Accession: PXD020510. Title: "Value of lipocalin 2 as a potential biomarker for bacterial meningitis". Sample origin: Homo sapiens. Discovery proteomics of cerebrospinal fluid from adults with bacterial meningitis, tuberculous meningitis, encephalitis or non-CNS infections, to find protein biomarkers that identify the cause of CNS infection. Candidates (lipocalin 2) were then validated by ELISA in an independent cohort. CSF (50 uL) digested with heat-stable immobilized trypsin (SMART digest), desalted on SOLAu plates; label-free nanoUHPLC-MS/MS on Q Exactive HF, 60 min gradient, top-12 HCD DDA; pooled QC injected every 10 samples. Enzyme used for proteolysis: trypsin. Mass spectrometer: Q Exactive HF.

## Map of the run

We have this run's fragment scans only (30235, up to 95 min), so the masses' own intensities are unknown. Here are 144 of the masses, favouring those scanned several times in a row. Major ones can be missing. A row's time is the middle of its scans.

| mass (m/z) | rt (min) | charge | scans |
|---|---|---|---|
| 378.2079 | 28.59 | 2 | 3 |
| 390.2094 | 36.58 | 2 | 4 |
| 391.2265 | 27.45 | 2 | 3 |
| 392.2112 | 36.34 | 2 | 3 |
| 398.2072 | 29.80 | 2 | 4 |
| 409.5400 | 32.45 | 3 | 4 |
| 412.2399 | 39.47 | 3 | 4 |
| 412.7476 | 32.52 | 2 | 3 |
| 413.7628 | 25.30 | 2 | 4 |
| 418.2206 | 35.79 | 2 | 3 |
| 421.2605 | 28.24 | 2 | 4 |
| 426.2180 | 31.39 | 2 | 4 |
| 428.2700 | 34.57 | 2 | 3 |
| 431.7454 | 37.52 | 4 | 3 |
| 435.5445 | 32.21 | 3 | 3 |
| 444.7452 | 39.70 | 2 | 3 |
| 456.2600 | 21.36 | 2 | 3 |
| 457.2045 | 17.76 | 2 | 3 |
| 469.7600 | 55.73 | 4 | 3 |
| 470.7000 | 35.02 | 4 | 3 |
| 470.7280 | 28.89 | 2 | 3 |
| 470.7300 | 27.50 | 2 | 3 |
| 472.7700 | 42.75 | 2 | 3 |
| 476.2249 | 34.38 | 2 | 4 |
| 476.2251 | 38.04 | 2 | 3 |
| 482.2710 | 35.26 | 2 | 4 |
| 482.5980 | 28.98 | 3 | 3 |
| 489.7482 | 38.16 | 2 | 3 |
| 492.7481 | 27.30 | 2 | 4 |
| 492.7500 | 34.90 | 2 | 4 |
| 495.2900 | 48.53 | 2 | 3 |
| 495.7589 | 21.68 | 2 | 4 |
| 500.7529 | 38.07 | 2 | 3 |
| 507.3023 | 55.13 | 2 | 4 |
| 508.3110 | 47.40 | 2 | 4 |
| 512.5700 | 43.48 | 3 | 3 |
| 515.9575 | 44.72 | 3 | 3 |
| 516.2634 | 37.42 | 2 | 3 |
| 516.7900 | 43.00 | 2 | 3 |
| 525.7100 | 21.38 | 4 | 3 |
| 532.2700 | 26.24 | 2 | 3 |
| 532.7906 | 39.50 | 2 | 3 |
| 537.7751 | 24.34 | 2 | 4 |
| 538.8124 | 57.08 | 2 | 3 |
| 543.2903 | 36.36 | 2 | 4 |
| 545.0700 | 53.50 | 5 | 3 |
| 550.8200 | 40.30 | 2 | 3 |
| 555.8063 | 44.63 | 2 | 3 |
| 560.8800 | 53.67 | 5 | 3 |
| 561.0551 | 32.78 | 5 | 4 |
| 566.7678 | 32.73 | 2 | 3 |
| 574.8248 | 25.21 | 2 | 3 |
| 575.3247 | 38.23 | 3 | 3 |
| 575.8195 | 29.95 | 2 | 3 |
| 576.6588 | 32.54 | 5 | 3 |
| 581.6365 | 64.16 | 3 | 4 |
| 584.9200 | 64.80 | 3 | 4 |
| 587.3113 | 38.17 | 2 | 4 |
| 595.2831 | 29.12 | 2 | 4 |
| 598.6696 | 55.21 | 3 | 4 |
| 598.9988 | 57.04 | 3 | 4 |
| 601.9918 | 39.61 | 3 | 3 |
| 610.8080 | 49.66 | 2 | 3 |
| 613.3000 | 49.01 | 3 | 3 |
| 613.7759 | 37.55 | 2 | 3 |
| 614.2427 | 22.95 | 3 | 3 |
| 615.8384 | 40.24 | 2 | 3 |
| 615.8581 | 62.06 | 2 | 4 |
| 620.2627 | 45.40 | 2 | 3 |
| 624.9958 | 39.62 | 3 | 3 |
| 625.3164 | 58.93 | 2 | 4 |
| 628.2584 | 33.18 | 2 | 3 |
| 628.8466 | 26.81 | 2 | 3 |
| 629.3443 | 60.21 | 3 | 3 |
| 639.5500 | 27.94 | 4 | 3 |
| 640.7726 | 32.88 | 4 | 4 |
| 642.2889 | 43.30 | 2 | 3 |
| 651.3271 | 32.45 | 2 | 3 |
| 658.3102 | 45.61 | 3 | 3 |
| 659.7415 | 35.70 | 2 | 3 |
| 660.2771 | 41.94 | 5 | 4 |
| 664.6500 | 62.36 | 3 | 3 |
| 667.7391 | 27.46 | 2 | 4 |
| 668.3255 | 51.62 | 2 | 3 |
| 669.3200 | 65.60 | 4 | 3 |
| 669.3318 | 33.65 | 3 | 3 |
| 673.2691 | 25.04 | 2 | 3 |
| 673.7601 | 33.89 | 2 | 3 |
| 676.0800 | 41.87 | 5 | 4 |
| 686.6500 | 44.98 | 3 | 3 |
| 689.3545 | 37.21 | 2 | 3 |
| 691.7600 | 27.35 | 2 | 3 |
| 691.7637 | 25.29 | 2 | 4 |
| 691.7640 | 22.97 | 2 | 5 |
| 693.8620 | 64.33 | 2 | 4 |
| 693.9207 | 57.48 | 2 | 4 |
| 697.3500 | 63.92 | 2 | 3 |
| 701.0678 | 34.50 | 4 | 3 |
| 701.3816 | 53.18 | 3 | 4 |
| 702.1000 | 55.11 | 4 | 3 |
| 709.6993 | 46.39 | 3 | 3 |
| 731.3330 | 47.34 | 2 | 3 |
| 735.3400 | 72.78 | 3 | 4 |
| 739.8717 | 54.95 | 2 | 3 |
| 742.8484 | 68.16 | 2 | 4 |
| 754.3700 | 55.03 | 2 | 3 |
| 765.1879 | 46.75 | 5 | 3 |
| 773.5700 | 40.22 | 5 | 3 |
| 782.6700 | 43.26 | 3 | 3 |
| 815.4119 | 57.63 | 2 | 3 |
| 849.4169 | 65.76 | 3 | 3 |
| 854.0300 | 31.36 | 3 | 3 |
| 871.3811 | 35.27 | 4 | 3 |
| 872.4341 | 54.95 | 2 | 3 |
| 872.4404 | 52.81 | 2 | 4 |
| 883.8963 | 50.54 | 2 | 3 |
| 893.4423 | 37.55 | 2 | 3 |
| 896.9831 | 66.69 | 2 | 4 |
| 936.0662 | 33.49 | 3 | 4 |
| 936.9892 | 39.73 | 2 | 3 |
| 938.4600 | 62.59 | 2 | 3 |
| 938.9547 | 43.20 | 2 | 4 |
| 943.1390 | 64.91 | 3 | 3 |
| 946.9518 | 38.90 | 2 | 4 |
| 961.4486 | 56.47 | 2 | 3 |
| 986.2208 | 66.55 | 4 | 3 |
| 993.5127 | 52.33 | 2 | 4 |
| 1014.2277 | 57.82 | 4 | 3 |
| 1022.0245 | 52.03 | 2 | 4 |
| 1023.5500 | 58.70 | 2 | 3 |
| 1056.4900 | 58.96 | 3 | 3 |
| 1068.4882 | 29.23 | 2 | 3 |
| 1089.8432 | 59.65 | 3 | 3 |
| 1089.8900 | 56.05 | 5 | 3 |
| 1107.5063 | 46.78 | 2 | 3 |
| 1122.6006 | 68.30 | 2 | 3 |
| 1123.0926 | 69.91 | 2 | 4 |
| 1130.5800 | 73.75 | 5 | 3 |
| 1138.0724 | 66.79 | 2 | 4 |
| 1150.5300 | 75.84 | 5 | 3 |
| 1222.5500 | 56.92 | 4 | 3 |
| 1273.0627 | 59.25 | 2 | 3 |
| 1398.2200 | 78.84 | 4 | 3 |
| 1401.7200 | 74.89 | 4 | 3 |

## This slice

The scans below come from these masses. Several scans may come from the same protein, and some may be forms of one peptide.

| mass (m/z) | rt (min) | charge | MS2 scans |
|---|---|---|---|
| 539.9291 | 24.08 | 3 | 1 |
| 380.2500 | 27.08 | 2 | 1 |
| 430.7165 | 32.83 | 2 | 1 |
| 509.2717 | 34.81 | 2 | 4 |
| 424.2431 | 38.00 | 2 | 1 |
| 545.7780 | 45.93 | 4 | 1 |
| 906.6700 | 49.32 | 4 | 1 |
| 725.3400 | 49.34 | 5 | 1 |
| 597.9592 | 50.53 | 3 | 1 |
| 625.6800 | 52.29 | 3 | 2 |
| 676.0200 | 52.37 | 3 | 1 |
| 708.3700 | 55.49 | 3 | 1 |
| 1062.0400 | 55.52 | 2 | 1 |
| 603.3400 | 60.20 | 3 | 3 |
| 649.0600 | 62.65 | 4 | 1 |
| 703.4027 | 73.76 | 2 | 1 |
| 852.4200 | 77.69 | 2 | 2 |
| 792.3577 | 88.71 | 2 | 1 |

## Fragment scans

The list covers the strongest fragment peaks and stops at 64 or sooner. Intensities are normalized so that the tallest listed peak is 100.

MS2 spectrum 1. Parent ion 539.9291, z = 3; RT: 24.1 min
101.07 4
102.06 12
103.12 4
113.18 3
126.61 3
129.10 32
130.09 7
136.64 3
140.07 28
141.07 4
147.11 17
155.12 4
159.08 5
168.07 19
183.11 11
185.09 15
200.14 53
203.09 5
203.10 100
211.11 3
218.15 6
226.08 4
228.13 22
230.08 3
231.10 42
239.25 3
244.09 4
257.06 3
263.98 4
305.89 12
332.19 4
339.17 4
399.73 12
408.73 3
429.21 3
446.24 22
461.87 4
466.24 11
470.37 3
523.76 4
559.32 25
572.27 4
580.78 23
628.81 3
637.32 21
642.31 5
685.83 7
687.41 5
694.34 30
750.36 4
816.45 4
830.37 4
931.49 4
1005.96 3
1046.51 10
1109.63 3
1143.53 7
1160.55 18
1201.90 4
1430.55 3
Suggested sequence: TENLNDDEKLNNAK (very high, 99%)
From: Plastin-2 (LCP1, P13796)
Fragment ions:
101.07 4 unassigned
102.06 12 imm(E)
103.12 4 unassigned
113.18 3 unassigned
126.61 3 unassigned
129.10 32 y1-H2O
130.09 7 y1-NH3
136.64 3 unassigned
140.07 28 unassigned
141.07 4 unassigned
147.11 17 y1
155.12 4 unassigned
159.08 5 unassigned
168.07 19 unassigned
183.11 11 unassigned
185.09 15 unassigned
200.14 53 y2-H2O
203.09 5 unassigned
203.10 100 a2
211.11 3 unassigned
218.15 6 y2
226.08 4 internal EN-H2O
228.13 22 internal NL
230.08 3 internal ND
231.10 42 b2
239.25 3 unassigned
244.09 4 internal EN
257.06 3 unassigned
263.98 4 unassigned
305.89 12 unassigned
332.19 4 y3
339.17 4 unassigned
399.73 12 y7-H2O 2+
408.73 3 y7 2+
429.21 3 y4-NH3
446.24 22 y4
461.87 4 unassigned
466.24 11 y8 2+
470.37 3 unassigned
523.76 4 y9 2+
559.32 25 y5
572.27 4 b5
580.78 23 y10 2+
628.81 3 y11-NH3 2+
637.32 21 y11 2+
642.31 5 unassigned
685.83 7 y12-NH3 2+
687.41 5 y6
694.34 30 y12 2+
750.36 4 y13-NH3 2+
816.45 4 y7
830.37 4 unassigned
931.49 4 y8
1005.96 3 unassigned
1046.51 10 y9
1109.63 3 unassigned
1143.53 7 y10-NH3
1160.55 18 y10
1201.90 4 unassigned
1430.55 3 unassigned

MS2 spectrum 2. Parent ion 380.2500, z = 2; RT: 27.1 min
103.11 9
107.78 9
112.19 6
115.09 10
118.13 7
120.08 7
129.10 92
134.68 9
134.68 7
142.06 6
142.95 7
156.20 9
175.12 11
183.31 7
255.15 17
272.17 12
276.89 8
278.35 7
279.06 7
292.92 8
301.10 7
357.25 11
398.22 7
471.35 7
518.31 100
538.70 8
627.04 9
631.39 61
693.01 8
Suggested sequence: unknown

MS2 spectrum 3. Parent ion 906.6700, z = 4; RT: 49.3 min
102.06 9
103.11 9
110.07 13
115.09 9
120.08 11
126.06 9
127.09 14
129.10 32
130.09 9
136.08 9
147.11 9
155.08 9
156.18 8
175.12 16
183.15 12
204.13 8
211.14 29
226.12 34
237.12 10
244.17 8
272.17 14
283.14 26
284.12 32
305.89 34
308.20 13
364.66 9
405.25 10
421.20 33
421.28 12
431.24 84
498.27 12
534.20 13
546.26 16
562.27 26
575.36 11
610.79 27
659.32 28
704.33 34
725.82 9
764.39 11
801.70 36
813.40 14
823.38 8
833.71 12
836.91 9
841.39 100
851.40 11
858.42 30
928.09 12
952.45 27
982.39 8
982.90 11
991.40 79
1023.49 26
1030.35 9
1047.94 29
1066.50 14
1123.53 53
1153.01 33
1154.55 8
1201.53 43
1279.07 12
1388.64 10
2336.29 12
Suggested sequence: DHSHGPPLPQGPPPLLPMSCSSCQHATFGTN[+0.9840]GAQR (high, 90%)
From: Histidine-rich glycoprotein (HRG, P04196)
Fragment ions:
102.06 9 unassigned
103.11 9 unassigned
110.07 13 imm(H)
115.09 9 unassigned
120.08 11 imm(F)
126.06 9 unassigned
127.09 14 internal GP-CO
129.10 32 unassigned
130.09 9 unassigned
136.08 9 unassigned
147.11 9 unassigned
155.08 9 internal GP
156.18 8 unassigned
175.12 16 y1
183.15 12 internal PL-CO
204.13 8 unassigned
211.14 29 internal PL
226.12 34 internal PQ
237.12 10 unassigned
244.17 8 unassigned
272.17 14 unassigned
283.14 26 internal PQG
284.12 32 unassigned
305.89 34 unassigned
308.20 13 internal PPL
364.66 9 b7 2+
405.25 10 internal PPLP
421.20 33 b8 2+
421.28 12 internal PPLL
431.24 84 y4
498.27 12 unassigned
534.20 13 b5
546.26 16 y5
562.27 26 b11 2+
575.36 11 unassigned
610.79 27 b12 2+
659.32 28 b13 2+
704.33 34 y7
725.82 9 unassigned
764.39 11 b15 2+
801.70 36 unassigned
813.40 14 a8
823.38 8 b8-H2O
833.71 12 unassigned
836.91 9 unassigned
841.39 100 b8
851.40 11 y8
858.42 30 unassigned
928.09 12 unassigned
952.45 27 y9
982.39 8 unassigned
982.90 11 unassigned
991.40 79 unassigned
1023.49 26 y10
1030.35 9 unassigned
1047.94 29 unassigned
1066.50 14 b10
1123.53 53 b11
1153.01 33 unassigned
1154.55 8 unassigned
1201.53 43 unassigned
1279.07 12 unassigned
1388.64 10 unassigned
2336.29 12 unassigned

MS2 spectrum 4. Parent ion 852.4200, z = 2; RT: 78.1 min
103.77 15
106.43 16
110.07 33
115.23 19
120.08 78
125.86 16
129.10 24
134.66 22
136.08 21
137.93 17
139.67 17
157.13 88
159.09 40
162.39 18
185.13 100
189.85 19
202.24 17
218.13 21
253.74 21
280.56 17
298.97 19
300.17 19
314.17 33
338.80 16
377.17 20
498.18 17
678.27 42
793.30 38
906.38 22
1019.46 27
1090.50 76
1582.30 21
Suggested sequence: ALEWLALIDWDDDK via the M+1 peak (very high, 99%)
From: Immunoglobulin heavy variable 2-70 (IGHV2-70, P01814)
Fragment ions:
103.77 15 unassigned
106.43 16 unassigned
110.07 33 unassigned
115.23 19 unassigned
120.08 78 unassigned
125.86 16 unassigned
129.10 24 y1-H2O
134.66 22 unassigned
136.08 21 unassigned
137.93 17 unassigned
139.67 17 unassigned
157.13 88 a2
159.09 40 imm(W)
162.39 18 unassigned
185.13 100 b2
189.85 19 unassigned
202.24 17 unassigned
218.13 21 unassigned
253.74 21 unassigned
280.56 17 unassigned
298.97 19 unassigned
300.17 19 internal WL
314.17 33 b3
338.80 16 unassigned
377.17 20 y3
498.18 17 unassigned
678.27 42 y5
793.30 38 y6
906.38 22 y7
1019.46 27 y8
1090.50 76 y9
1582.30 21 unassigned

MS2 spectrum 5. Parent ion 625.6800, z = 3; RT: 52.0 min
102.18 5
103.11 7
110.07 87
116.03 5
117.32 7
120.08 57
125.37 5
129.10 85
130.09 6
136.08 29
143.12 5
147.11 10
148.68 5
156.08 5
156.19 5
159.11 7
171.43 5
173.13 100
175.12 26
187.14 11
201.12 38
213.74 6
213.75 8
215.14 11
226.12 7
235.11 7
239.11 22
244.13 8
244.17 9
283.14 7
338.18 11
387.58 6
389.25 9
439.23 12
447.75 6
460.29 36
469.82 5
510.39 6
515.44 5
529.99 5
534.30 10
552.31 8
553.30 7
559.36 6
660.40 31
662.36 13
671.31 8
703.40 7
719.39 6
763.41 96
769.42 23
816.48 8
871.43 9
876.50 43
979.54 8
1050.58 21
Suggested sequence: SLHTLFGDKLCTVATLR (high, 90%)
From: Albumin (ALB, P02768)
Fragment ions:
102.18 5 unassigned
103.11 7 unassigned
110.07 87 imm(H)
116.03 5 unassigned
117.32 7 unassigned
120.08 57 imm(F)
125.37 5 unassigned
129.10 85 unassigned
130.09 6 unassigned
136.08 29 unassigned
143.12 5 unassigned
147.11 10 unassigned
148.68 5 unassigned
156.08 5 unassigned
156.19 5 unassigned
159.11 7 unassigned
171.43 5 unassigned
173.13 100 a2
175.12 26 y1
187.14 11 internal TL-CO
201.12 38 b2
213.74 6 unassigned
213.75 8 unassigned
215.14 11 internal TL
226.12 7 unassigned
235.11 7 unassigned
239.11 22 internal HT
244.13 8 internal DK
244.17 9 unassigned
283.14 7 unassigned
338.18 11 b3
387.58 6 unassigned
389.25 9 y3
439.23 12 b4
447.75 6 unassigned
460.29 36 y4
469.82 5 unassigned
510.39 6 unassigned
515.44 5 unassigned
529.99 5 unassigned
534.30 10 b5-H2O
552.31 8 b5
553.30 7 unassigned
559.36 6 y5
660.40 31 y6
662.36 13 y12 2+
671.31 8 unassigned
703.40 7 unassigned
719.39 6 unassigned
763.41 96 y7
769.42 23 y14 2+
816.48 8 unassigned
871.43 9 b8
876.50 43 y8
979.54 8 unassigned
1050.58 21 unassigned

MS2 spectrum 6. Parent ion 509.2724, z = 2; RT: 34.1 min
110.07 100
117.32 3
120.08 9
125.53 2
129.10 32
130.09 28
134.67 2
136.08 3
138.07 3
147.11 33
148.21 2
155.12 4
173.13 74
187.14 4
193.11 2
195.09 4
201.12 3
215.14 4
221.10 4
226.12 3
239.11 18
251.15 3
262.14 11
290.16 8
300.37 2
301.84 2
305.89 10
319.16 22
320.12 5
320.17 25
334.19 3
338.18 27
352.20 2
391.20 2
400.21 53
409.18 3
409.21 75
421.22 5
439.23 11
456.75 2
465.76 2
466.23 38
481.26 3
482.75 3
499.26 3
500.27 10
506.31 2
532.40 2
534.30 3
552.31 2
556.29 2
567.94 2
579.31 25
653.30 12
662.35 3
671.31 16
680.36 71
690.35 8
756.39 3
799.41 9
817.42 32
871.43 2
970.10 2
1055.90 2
Relative to scan 5, the neutral mass is about 857.49 Da lighter. Shared peaks include that scan's b2, b3, b4, b5 and b8.
Suggested sequence: SLHTLFGDK (very high, 99%)
From: Albumin (ALB, P02768)
Fragment ions:
110.07 100 imm(H)
117.32 3 unassigned
120.08 9 imm(F)
125.53 2 unassigned
129.10 32 y1-H2O
130.09 28 y1-NH3
134.67 2 unassigned
136.08 3 unassigned
138.07 3 unassigned
147.11 33 y1
148.21 2 unassigned
155.12 4 unassigned
173.13 74 a2
187.14 4 internal TL-CO
193.11 2 unassigned
195.09 4 unassigned
201.12 3 b2
215.14 4 internal TL
221.10 4 internal HT-H2O
226.12 3 unassigned
239.11 18 internal HT
251.15 3 internal LH
262.14 11 y2
290.16 8 y5 2+
300.37 2 unassigned
301.84 2 unassigned
305.89 10 unassigned
319.16 22 y3
320.12 5 internal FGD
320.17 25 b3-H2O
334.19 3 internal LHT-H2O
338.18 27 b3
352.20 2 internal LHT
391.20 2 unassigned
400.21 53 y7-H2O 2+
409.18 3 unassigned
409.21 75 y7 2+
421.22 5 b4-H2O
439.23 11 b4
456.75 2 y8-H2O 2+
465.76 2 y8 2+
466.23 38 y4
481.26 3 unassigned
482.75 3 unassigned
499.26 3 internal HTLF
500.27 10 parent-H2O 2+
506.31 2 unassigned
532.40 2 unassigned
534.30 3 b5-H2O
552.31 2 b5
556.29 2 unassigned
567.94 2 unassigned
579.31 25 y5
653.30 12 unassigned
662.35 3 y6-H2O
671.31 16 unassigned
680.36 71 y6
690.35 8 unassigned
756.39 3 unassigned
799.41 9 y7-H2O
817.42 32 y7
871.43 2 b8
970.10 2 unassigned
1055.90 2 unassigned

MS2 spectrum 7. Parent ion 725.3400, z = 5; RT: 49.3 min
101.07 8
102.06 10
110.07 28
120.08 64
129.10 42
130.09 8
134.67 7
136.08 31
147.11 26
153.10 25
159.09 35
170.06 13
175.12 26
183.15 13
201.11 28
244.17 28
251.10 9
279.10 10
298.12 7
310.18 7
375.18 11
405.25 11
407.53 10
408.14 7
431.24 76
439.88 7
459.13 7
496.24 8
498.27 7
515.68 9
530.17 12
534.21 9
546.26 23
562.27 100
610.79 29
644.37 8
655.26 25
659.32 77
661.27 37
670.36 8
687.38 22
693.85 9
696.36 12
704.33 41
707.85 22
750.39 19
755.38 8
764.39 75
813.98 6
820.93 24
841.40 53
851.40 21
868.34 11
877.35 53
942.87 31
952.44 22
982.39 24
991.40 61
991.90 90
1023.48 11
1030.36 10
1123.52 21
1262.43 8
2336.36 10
Relative to scan 3, this peptide measures about 0.99 Da lighter. Recurring here: scan 3's b8, b11, b11 2+, b12 2+, b13 2+, b15 2+, y1 and y4.
Suggested sequence: DHSHGPPLPQGPPPLLPMSCSSCQHATFGTNGAQR (high, 90%)
From: Histidine-rich glycoprotein (HRG, P04196)
Fragment ions:
101.07 8 imm(Q)
102.06 10 unassigned
110.07 28 imm(H)
120.08 64 imm(F)
129.10 42 unassigned
130.09 8 unassigned
134.67 7 unassigned
136.08 31 unassigned
147.11 26 unassigned
153.10 25 unassigned
159.09 35 unassigned
170.06 13 unassigned
175.12 26 y1
183.15 13 unassigned
201.11 28 unassigned
244.17 28 unassigned
251.10 9 unassigned
279.10 10 unassigned
298.12 7 unassigned
310.18 7 unassigned
375.18 11 b11 3+
405.25 11 internal PPLP
407.53 10 b12 3+
408.14 7 unassigned
431.24 76 y4
439.88 7 b13 3+
459.13 7 unassigned
496.24 8 unassigned
498.27 7 unassigned
515.68 9 unassigned
530.17 12 unassigned
534.21 9 b5
546.26 23 unassigned
562.27 100 b11 2+
610.79 29 b12 2+
644.37 8 unassigned
655.26 25 unassigned
659.32 77 b13 2+
661.27 37 unassigned
670.36 8 unassigned
687.38 22 unassigned
693.85 9 unassigned
696.36 12 unassigned
704.33 41 unassigned
707.85 22 b14 2+
750.39 19 unassigned
755.38 8 b15-H2O 2+
764.39 75 b15 2+
813.98 6 unassigned
820.93 24 b16 2+
841.40 53 b8
851.40 21 unassigned
868.34 11 unassigned
877.35 53 unassigned
942.87 31 unassigned
952.44 22 unassigned
982.39 24 unassigned
991.40 61 unassigned
991.90 90 unassigned
1023.48 11 unassigned
1030.36 10 unassigned
1123.52 21 b11
1262.43 8 unassigned
2336.36 10 unassigned

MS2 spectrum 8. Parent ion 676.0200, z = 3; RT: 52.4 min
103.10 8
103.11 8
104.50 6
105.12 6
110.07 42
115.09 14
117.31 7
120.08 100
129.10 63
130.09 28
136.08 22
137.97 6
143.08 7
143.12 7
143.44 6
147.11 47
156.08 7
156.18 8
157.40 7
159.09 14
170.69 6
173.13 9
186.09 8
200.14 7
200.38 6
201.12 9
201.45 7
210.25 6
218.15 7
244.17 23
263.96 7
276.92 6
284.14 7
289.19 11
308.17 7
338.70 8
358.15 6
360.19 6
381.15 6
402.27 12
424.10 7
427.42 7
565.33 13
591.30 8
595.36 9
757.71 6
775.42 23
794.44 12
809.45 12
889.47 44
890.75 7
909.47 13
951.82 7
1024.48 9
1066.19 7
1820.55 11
Suggested sequence: GLHPWIANIDDTQYLAAK (very high, 99%)
From: Beta-Ala-His dipeptidase (CNDP1, Q96KN2)
Fragment ions:
103.10 8 unassigned
103.11 8 unassigned
104.50 6 unassigned
105.12 6 unassigned
110.07 42 imm(H)
115.09 14 internal AA-CO
117.31 7 unassigned
120.08 100 unassigned
129.10 63 y1-H2O
130.09 28 y1-NH3
136.08 22 imm(Y)
137.97 6 unassigned
143.08 7 internal AA
143.12 7 a2
143.44 6 unassigned
147.11 47 y1
156.08 7 unassigned
156.18 8 unassigned
157.40 7 unassigned
159.09 14 imm(W)
170.69 6 unassigned
173.13 9 unassigned
186.09 8 internal AN
200.14 7 y2-H2O
200.38 6 unassigned
201.12 9 y2-NH3
201.45 7 unassigned
210.25 6 unassigned
218.15 7 y2
244.17 23 unassigned
263.96 7 unassigned
276.92 6 unassigned
284.14 7 internal PW
289.19 11 y3
308.17 7 b3
338.70 8 unassigned
358.15 6 unassigned
360.19 6 unassigned
381.15 6 unassigned
402.27 12 y4
424.10 7 unassigned
427.42 7 unassigned
565.33 13 y5
591.30 8 b5
595.36 9 unassigned
757.71 6 unassigned
775.42 23 b7
794.44 12 y7
809.45 12 unassigned
889.47 44 b8
890.75 7 unassigned
909.47 13 y8
951.82 7 unassigned
1024.48 9 y9
1066.19 7 unassigned
1820.55 11 unassigned

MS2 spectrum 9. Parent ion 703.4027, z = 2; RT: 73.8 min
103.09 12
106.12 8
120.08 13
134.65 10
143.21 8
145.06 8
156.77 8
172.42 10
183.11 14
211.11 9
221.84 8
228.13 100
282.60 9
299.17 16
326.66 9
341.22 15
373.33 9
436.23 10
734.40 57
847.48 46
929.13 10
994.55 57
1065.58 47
Suggested sequence: LNLAFIANLFNR (very high, 99%)
From: Plastin-2 (LCP1, P13796)
Fragment ions:
103.09 12 unassigned
106.12 8 unassigned
120.08 13 imm(F)
134.65 10 unassigned
143.21 8 unassigned
145.06 8 unassigned
156.77 8 unassigned
172.42 10 unassigned
183.11 14 unassigned
211.11 9 b2-NH3
221.84 8 unassigned
228.13 100 b2
282.60 9 unassigned
299.17 16 internal NLA
326.66 9 unassigned
341.22 15 b3
373.33 9 unassigned
436.23 10 y3
734.40 57 y6
847.48 46 y7
929.13 10 unassigned
994.55 57 y8
1065.58 47 y9

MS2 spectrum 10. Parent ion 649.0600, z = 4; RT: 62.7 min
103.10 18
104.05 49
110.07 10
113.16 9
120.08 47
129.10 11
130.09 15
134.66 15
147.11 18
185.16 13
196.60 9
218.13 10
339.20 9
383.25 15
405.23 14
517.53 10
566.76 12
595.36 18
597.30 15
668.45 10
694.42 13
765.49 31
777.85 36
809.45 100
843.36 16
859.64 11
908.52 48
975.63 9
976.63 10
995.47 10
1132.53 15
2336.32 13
Suggested sequence: LVRPEVDVMCTAFHDNEETFLK (high, 90%)
From: Albumin (ALB, P02768)
Fragment ions:
103.10 18 unassigned
104.05 49 imm(M)
110.07 10 imm(H)
113.16 9 unassigned
120.08 47 imm(F)
129.10 11 y1-H2O
130.09 15 y1-NH3
134.66 15 unassigned
147.11 18 y1
185.16 13 a2
196.60 9 unassigned
218.13 10 unassigned
339.20 9 b6-NH3 2+
383.25 15 unassigned
405.23 14 b7 2+
517.53 10 unassigned
566.76 12 y9 2+
595.36 18 b5
597.30 15 unassigned
668.45 10 unassigned
694.42 13 b6
765.49 31 unassigned
777.85 36 y13 2+
809.45 100 b7
843.36 16 y14 2+
859.64 11 unassigned
908.52 48 b8
975.63 9 unassigned
976.63 10 unassigned
995.47 10 y8
1132.53 15 y9
2336.32 13 unassigned

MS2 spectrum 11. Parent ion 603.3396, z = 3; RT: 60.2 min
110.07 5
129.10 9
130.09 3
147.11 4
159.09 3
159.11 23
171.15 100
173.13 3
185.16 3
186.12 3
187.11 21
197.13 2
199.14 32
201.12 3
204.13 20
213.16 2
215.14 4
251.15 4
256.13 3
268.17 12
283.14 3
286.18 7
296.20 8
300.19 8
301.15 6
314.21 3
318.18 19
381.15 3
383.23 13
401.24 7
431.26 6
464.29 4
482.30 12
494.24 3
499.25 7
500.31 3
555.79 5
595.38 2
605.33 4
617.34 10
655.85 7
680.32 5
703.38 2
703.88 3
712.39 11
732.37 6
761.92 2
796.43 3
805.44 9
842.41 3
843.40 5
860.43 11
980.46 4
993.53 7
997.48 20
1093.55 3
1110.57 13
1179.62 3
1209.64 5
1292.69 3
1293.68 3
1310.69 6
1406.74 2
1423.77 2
Suggested sequence: VVSVLTVLHQDWLNGK (very high, 99%)
From: Immunoglobulin gamma-1 heavy chain (P0DOX5) (or a close relative)
Fragment ions:
110.07 5 imm(H)
129.10 9 y1-H2O
130.09 3 y1-NH3
147.11 4 y1
159.09 3 imm(W)
159.11 23 unassigned
171.15 100 a2
173.13 3 internal TV-CO
185.16 3 internal VL-CO
186.12 3 y2-H2O
187.11 21 y2-NH3
197.13 2 internal LT-H2O
199.14 32 b2
201.12 3 internal TV
204.13 20 y2
213.16 2 internal VL
215.14 4 internal LT
251.15 4 internal LH
256.13 3 unassigned
268.17 12 b3-H2O
283.14 3 unassigned
286.18 7 b3
296.20 8 internal VLT-H2O
300.19 8 internal SVL
301.15 6 y3-NH3
314.21 3 internal VLT
318.18 19 y3
381.15 3 internal HQD
383.23 13 unassigned
401.24 7 internal SVLT
431.26 6 y4
464.29 4 unassigned
482.30 12 unassigned
494.24 3 internal LHQD
499.25 7 y8 2+
500.31 3 unassigned
555.79 5 y9 2+
595.38 2 unassigned
605.33 4 y10 2+
617.34 10 y5
655.85 7 y11 2+
680.32 5 unassigned
703.38 2 y12-H2O 2+
703.88 3 y12-NH3 2+
712.39 11 y12 2+
732.37 6 y6
761.92 2 y13 2+
796.43 3 y14-H2O 2+
805.44 9 y14 2+
842.41 3 y7-H2O
843.40 5 y7-NH3
860.43 11 y7
980.46 4 y8-NH3
993.53 7 unassigned
997.48 20 y8
1093.55 3 y9-NH3
1110.57 13 y9
1179.62 3 unassigned
1209.64 5 y10
1292.69 3 unassigned
1293.68 3 unassigned
1310.69 6 y11
1406.74 2 y12-NH3
1423.77 2 y12

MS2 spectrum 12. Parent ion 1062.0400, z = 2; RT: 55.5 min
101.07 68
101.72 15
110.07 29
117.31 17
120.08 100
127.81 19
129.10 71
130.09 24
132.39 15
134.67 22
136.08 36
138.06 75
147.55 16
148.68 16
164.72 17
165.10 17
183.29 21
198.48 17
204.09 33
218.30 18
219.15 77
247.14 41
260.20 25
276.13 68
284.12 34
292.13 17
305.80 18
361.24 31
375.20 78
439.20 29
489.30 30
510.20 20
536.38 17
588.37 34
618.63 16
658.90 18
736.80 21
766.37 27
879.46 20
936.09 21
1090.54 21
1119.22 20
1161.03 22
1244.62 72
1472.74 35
Suggested sequence: VFQYIDLHQDEFVQTLK (very high, 99%)
From: Beta-Ala-His dipeptidase (CNDP1, Q96KN2)
Fragment ions:
101.07 68 imm(Q)
101.72 15 unassigned
110.07 29 imm(H)
117.31 17 unassigned
120.08 100 imm(F)
127.81 19 unassigned
129.10 71 y1-H2O
130.09 24 y1-NH3
132.39 15 unassigned
134.67 22 unassigned
136.08 36 imm(Y)
138.06 75 unassigned
147.55 16 unassigned
148.68 16 unassigned
164.72 17 unassigned
165.10 17 unassigned
183.29 21 unassigned
198.48 17 unassigned
204.09 33 unassigned
218.30 18 unassigned
219.15 77 a2
247.14 41 b2
260.20 25 y2
276.13 68 internal FQ
284.12 34 unassigned
292.13 17 internal QY
305.80 18 unassigned
361.24 31 y3
375.20 78 b3
439.20 29 internal FQY
489.30 30 y4
510.20 20 internal HQDE
536.38 17 unassigned
588.37 34 y5
618.63 16 unassigned
658.90 18 unassigned
736.80 21 unassigned
766.37 27 b6
879.46 20 b7
936.09 21 unassigned
1090.54 21 y9-NH3
1119.22 20 unassigned
1161.03 22 unassigned
1244.62 72 y10
1472.74 35 y12

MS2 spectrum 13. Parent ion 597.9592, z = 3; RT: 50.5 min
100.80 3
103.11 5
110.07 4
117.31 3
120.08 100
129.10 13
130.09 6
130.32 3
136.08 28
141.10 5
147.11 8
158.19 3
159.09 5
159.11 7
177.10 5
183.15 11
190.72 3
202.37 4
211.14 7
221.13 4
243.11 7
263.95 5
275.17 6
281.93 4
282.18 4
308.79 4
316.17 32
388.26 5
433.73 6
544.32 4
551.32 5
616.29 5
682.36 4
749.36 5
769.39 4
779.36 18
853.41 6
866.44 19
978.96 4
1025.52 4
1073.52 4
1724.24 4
Suggested sequence: KDDVTGYFPSMYLQK (very high, 99%)
From: Putative neutrophil cytosol factor 1B (NCF1B, A6NI72) (or a close relative)
Fragment ions:
100.80 3 unassigned
103.11 5 unassigned
110.07 4 unassigned
117.31 3 unassigned
120.08 100 imm(F)
129.10 13 y1-H2O
130.09 6 y1-NH3
130.32 3 unassigned
136.08 28 imm(Y)
141.10 5 unassigned
147.11 8 y1
158.19 3 unassigned
159.09 5 unassigned
159.11 7 unassigned
177.10 5 unassigned
183.15 11 unassigned
190.72 3 unassigned
202.37 4 unassigned
211.14 7 unassigned
221.13 4 unassigned
243.11 7 unassigned
263.95 5 unassigned
275.17 6 y2
281.93 4 unassigned
282.18 4 unassigned
308.79 4 unassigned
316.17 32 unassigned
388.26 5 y3
433.73 6 y7 2+
544.32 4 unassigned
551.32 5 y4
616.29 5 b6
682.36 4 y5
749.36 5 unassigned
769.39 4 y6
779.36 18 b7
853.41 6 unassigned
866.44 19 y7
978.96 4 unassigned
1025.52 4 unassigned
1073.52 4 unassigned
1724.24 4 unassigned

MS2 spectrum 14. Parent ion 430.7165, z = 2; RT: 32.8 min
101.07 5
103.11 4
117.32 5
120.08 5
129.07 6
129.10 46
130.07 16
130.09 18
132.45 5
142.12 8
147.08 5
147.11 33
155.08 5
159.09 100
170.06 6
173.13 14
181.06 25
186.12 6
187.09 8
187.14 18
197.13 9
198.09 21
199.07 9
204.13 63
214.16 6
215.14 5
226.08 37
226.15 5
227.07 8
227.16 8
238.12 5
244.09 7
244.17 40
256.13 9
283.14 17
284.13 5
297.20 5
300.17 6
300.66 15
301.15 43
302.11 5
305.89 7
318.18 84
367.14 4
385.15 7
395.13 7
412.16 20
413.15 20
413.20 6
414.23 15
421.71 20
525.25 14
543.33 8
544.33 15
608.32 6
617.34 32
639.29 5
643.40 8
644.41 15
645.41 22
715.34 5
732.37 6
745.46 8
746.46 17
Relative to scan 11, the neutral mass is about 947.58 Da lighter. Recurring here: scan 11's y1, y2, y3, y5 and y6.
Suggested sequence: QDWLNGK (very high, 99%)
From: Immunoglobulin gamma-1 heavy chain (P0DOX5) (or a close relative)
Fragment ions:
101.07 5 a1
103.11 4 unassigned
117.32 5 unassigned
120.08 5 unassigned
129.07 6 unassigned
129.10 46 y1-H2O
130.07 16 unassigned
130.09 18 y1-NH3
132.45 5 unassigned
142.12 8 unassigned
147.08 5 unassigned
147.11 33 y1
155.08 5 unassigned
159.09 100 imm(W)
170.06 6 unassigned
173.13 14 unassigned
181.06 25 unassigned
186.12 6 y2-H2O
187.09 8 unassigned
187.14 18 unassigned
197.13 9 unassigned
198.09 21 unassigned
199.07 9 unassigned
204.13 63 y2
214.16 6 unassigned
215.14 5 unassigned
226.08 37 b2-H2O
226.15 5 unassigned
227.07 8 b2-NH3
227.16 8 unassigned
238.12 5 unassigned
244.09 7 b2
244.17 40 unassigned
256.13 9 unassigned
283.14 17 unassigned
284.13 5 unassigned
297.20 5 unassigned
300.17 6 internal WL
300.66 15 y5-NH3 2+
301.15 43 y3-NH3
302.11 5 internal DW
305.89 7 unassigned
318.18 84 y3
367.14 4 unassigned
385.15 7 unassigned
395.13 7 unassigned
412.16 20 b3-H2O
413.15 20 b3-NH3
413.20 6 unassigned
414.23 15 y4-NH3
421.71 20 parent-H2O 2+
525.25 14 b4-H2O
543.33 8 unassigned
544.33 15 unassigned
608.32 6 unassigned
617.34 32 y5
639.29 5 b5-H2O
643.40 8 unassigned
644.41 15 unassigned
645.41 22 unassigned
715.34 5 y6-NH3
732.37 6 y6
745.46 8 unassigned
746.46 17 unassigned

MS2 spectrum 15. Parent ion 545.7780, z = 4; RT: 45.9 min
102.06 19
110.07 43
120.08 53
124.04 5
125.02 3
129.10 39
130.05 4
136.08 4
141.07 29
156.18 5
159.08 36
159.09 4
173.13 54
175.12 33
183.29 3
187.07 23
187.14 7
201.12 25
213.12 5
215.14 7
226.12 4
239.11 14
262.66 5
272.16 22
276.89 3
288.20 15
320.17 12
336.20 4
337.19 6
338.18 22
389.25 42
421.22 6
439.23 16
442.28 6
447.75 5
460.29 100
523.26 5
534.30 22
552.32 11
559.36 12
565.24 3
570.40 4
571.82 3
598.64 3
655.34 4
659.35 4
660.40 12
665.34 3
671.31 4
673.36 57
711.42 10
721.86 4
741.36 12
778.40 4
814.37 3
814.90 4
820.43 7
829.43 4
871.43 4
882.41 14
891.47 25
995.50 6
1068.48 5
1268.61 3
Suggested sequence: SLHTLFGDKLC[+305.0682]TVATLR (low, 40%)
From: Albumin (ALB, P02768), if the peptide is right
Fragment ions:
102.06 19 unassigned
110.07 43 imm(H)
120.08 53 imm(F)
124.04 5 unassigned
125.02 3 unassigned
129.10 39 unassigned
130.05 4 unassigned
136.08 4 unassigned
141.07 29 unassigned
156.18 5 unassigned
159.08 36 unassigned
159.09 4 unassigned
173.13 54 a2
175.12 33 y1
183.29 3 unassigned
187.07 23 unassigned
187.14 7 internal TL-CO
201.12 25 b2
213.12 5 unassigned
215.14 7 internal TL
226.12 4 unassigned
239.11 14 internal HT
262.66 5 unassigned
272.16 22 internal TVA
276.89 3 unassigned
288.20 15 y2
320.17 12 b3-H2O
336.20 4 unassigned
337.19 6 unassigned
338.18 22 b3
389.25 42 y3
421.22 6 b4-H2O
439.23 16 b4
442.28 6 y4-H2O
447.75 5 unassigned
460.29 100 y4
523.26 5 unassigned
534.30 22 b5-H2O
552.32 11 b5
559.36 12 y5
565.24 3 unassigned
570.40 4 unassigned
571.82 3 unassigned
598.64 3 unassigned
655.34 4 y9 2+
659.35 4 unassigned
660.40 12 y6
665.34 3 unassigned
671.31 4 unassigned
673.36 57 unassigned
711.42 10 unassigned
721.86 4 unassigned
741.36 12 y11 2+
778.40 4 unassigned
814.37 3 unassigned
814.90 4 y12 2+
820.43 7 unassigned
829.43 4 unassigned
871.43 4 b8
882.41 14 unassigned
891.47 25 unassigned
995.50 6 unassigned
1068.48 5 y7
1268.61 3 unassigned

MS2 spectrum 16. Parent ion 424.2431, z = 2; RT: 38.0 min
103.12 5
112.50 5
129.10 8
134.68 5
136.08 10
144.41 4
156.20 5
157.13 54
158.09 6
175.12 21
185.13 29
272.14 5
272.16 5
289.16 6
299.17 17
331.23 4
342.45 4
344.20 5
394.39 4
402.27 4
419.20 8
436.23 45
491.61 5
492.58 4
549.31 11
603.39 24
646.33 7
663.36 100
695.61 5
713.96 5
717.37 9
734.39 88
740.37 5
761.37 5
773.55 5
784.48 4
Against scan 9, this peptide measures about 558.32 Da lighter. The peaks in common include scan 9's y3 and y6. Moved by the same mass: that scan's y7 to 289.16 (y2 here).
Suggested sequence: IANLFNR (very high, 99%)
From: Plastin-2 (LCP1, P13796)
Fragment ions:
103.12 5 unassigned
112.50 5 unassigned
129.10 8 unassigned
134.68 5 unassigned
136.08 10 unassigned
144.41 4 unassigned
156.20 5 unassigned
157.13 54 a2
158.09 6 y1-NH3
175.12 21 y1
185.13 29 b2
272.14 5 y2-NH3
272.16 5 unassigned
289.16 6 y2
299.17 17 b3
331.23 4 unassigned
342.45 4 unassigned
344.20 5 unassigned
394.39 4 unassigned
402.27 4 unassigned
419.20 8 y3-NH3
436.23 45 y3
491.61 5 unassigned
492.58 4 unassigned
549.31 11 y4
603.39 24 unassigned
646.33 7 y5-NH3
663.36 100 y5
695.61 5 unassigned
713.96 5 unassigned
717.37 9 y6-NH3
734.39 88 y6
740.37 5 unassigned
761.37 5 unassigned
773.55 5 unassigned
784.48 4 unassigned

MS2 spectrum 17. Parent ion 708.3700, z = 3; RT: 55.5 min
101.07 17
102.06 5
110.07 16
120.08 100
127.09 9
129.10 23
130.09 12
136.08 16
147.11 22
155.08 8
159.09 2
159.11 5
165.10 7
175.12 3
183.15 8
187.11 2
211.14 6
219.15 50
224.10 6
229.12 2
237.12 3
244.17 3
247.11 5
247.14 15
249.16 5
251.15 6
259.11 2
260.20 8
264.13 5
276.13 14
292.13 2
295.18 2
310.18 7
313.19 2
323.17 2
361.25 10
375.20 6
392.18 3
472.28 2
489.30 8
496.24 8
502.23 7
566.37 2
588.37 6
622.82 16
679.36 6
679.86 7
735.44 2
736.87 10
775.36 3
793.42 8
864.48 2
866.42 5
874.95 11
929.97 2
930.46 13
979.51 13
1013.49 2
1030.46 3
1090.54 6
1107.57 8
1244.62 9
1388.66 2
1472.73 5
The same neutral mass as scan 12, in a different charge state and at about the same time. The peaks in common include that scan's b2, b3, y2, y3, y4, y5, y10 and y12.
Suggested sequence: VFQYIDLHQDEFVQTLK (high, 90%)
From: Beta-Ala-His dipeptidase (CNDP1, Q96KN2)
Fragment ions:
101.07 17 imm(Q)
102.06 5 imm(E)
110.07 16 imm(H)
120.08 100 imm(F)
127.09 9 unassigned
129.10 23 y1-H2O
130.09 12 y1-NH3
136.08 16 imm(Y)
147.11 22 y1
155.08 8 unassigned
159.09 2 unassigned
159.11 5 unassigned
165.10 7 unassigned
175.12 3 unassigned
183.15 8 unassigned
187.11 2 unassigned
211.14 6 unassigned
219.15 50 a2
224.10 6 unassigned
229.12 2 internal ID
237.12 3 unassigned
244.17 3 unassigned
247.11 5 unassigned
247.14 15 b2
249.16 5 unassigned
251.15 6 internal LH
259.11 2 unassigned
260.20 8 y2
264.13 5 internal QY-CO
276.13 14 internal FQ
292.13 2 internal QY
295.18 2 unassigned
310.18 7 unassigned
313.19 2 unassigned
323.17 2 unassigned
361.25 10 y3
375.20 6 b3
392.18 3 internal YID
472.28 2 y4-NH3
489.30 8 y4
496.24 8 unassigned
502.23 7 unassigned
566.37 2 unassigned
588.37 6 y5
622.82 16 y10 2+
679.36 6 y11 2+
679.86 7 y11 2+ M+1
735.44 2 y6
736.87 10 y12 2+
775.36 3 unassigned
793.42 8 y13 2+
864.48 2 y7
866.42 5 unassigned
874.95 11 y14 2+
929.97 2 y15-H2O 2+
930.46 13 y15-NH3 2+
979.51 13 y8
1013.49 2 unassigned
1030.46 3 unassigned
1090.54 6 y9-NH3
1107.57 8 y9
1244.62 9 y10
1388.66 2 unassigned
1472.73 5 y12

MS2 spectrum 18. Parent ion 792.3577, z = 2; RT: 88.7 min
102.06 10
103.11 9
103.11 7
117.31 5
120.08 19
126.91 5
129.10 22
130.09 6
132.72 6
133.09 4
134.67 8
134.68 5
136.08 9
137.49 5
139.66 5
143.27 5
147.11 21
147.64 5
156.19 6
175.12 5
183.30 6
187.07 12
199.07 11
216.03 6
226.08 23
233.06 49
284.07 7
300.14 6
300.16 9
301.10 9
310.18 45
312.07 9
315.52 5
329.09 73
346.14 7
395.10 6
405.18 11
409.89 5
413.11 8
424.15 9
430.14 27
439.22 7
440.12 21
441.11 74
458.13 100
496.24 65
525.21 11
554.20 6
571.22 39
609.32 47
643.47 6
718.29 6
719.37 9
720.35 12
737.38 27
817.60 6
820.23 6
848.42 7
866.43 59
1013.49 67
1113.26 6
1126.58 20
Suggested sequence: [-17.0265]-QNCELFEQLGEYK (high, 90%)
From: Albumin (ALB, P02768)
Fragment ions:
102.06 10 imm(E)
103.11 9 unassigned
103.11 7 unassigned
117.31 5 unassigned
120.08 19 imm(F)
126.91 5 unassigned
129.10 22 y1-H2O
130.09 6 y1-NH3
132.72 6 unassigned
133.09 4 unassigned
134.67 8 unassigned
134.68 5 unassigned
136.08 9 imm(Y)
137.49 5 unassigned
139.66 5 unassigned
143.27 5 unassigned
147.11 21 y1
147.64 5 unassigned
156.19 6 unassigned
175.12 5 unassigned
183.30 6 unassigned
187.07 12 internal GE
199.07 11 unassigned
216.03 6 unassigned
226.08 23 b2
233.06 49 internal CE
284.07 7 unassigned
300.14 6 unassigned
300.16 9 internal LGE
301.10 9 a3
310.18 45 y2
312.07 9 b3-NH3
315.52 5 unassigned
329.09 73 b3
346.14 7 internal CEL
395.10 6 unassigned
405.18 11 internal FEQ
409.89 5 unassigned
413.11 8 unassigned
424.15 9 unassigned
430.14 27 a4
439.22 7 y3
440.12 21 b4-H2O
441.11 74 b4-NH3
458.13 100 b4
496.24 65 y4
525.21 11 unassigned
554.20 6 b5-NH3
571.22 39 b5
609.32 47 y5
643.47 6 unassigned
718.29 6 b6
719.37 9 y6-H2O
720.35 12 y6-NH3
737.38 27 y6
817.60 6 unassigned
820.23 6 unassigned
848.42 7 y7-H2O
866.43 59 y7
1013.49 67 y8
1113.26 6 unassigned
1126.58 20 y9

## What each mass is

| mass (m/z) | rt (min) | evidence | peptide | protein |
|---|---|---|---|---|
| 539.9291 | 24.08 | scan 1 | TENLNDDEKLNNAK | LCP1 |
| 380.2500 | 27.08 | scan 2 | unassigned | - |
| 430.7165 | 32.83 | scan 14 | QDWLNGK | Immunoglobulin gamma-1 heavy chain (P0DOX5) (or a close relative) |
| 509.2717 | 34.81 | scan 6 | SLHTLFGDK | ALB |
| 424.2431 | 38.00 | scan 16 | IANLFNR | LCP1 |
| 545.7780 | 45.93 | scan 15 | SLHTLFGDKLC[+305.0682]TVATLR (only a guess) | ALB, if the peptide is right |
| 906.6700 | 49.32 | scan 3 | DHSHGPPLPQGPPPLLPMSCSSCQHATFGTN[+0.9840]GAQR | HRG |
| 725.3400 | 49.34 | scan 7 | DHSHGPPLPQGPPPLLPMSCSSCQHATFGTNGAQR | HRG |
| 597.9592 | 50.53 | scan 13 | KDDVTGYFPSMYLQK | NCF1B (or a close relative) |
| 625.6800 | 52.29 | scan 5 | SLHTLFGDKLCTVATLR | ALB |
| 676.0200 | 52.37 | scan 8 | GLHPWIANIDDTQYLAAK | CNDP1 |
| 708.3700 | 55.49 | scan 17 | VFQYIDLHQDEFVQTLK | CNDP1 |
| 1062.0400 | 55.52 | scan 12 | VFQYIDLHQDEFVQTLK | CNDP1 |
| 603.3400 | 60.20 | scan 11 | VVSVLTVLHQDWLNGK | Immunoglobulin gamma-1 heavy chain (P0DOX5) (or a close relative) |
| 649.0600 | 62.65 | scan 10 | LVRPEVDVMCTAFHDNEETFLK | ALB |
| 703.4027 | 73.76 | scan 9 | LNLAFIANLFNR | LCP1 |
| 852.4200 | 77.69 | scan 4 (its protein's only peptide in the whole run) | ALEWLALIDWDDDK via the M+1 peak | IGHV2-70 (rests on one peptide) |
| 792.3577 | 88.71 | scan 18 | [-17.0265]-QNCELFEQLGEYK | ALB |

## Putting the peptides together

- Scans 1, 9 and 16: 3 peptides of Plastin-2 (LCP1, P13796). These scans cover residues 362-373 and 571-584 of its 627 residues.
- Scans 5, 6, 10 and 18: 4 peptides of Albumin (ALB, P02768). These scans cover residues 89-105, 139-160 and 414-426 of its 609 residues. Scan 15 may belong here too.
- Scans 8, 12 and 17: 2 peptides of Beta-Ala-His dipeptidase (CNDP1, Q96KN2). These scans cover residues 38-54 and 414-431 of its 507 residues.
- Scans 11 and 14: 2 peptides of Immunoglobulin gamma-1 heavy chain (P0DOX5). These scans cover residues 304-319 of its 449 residues. Each could also come from a close relative.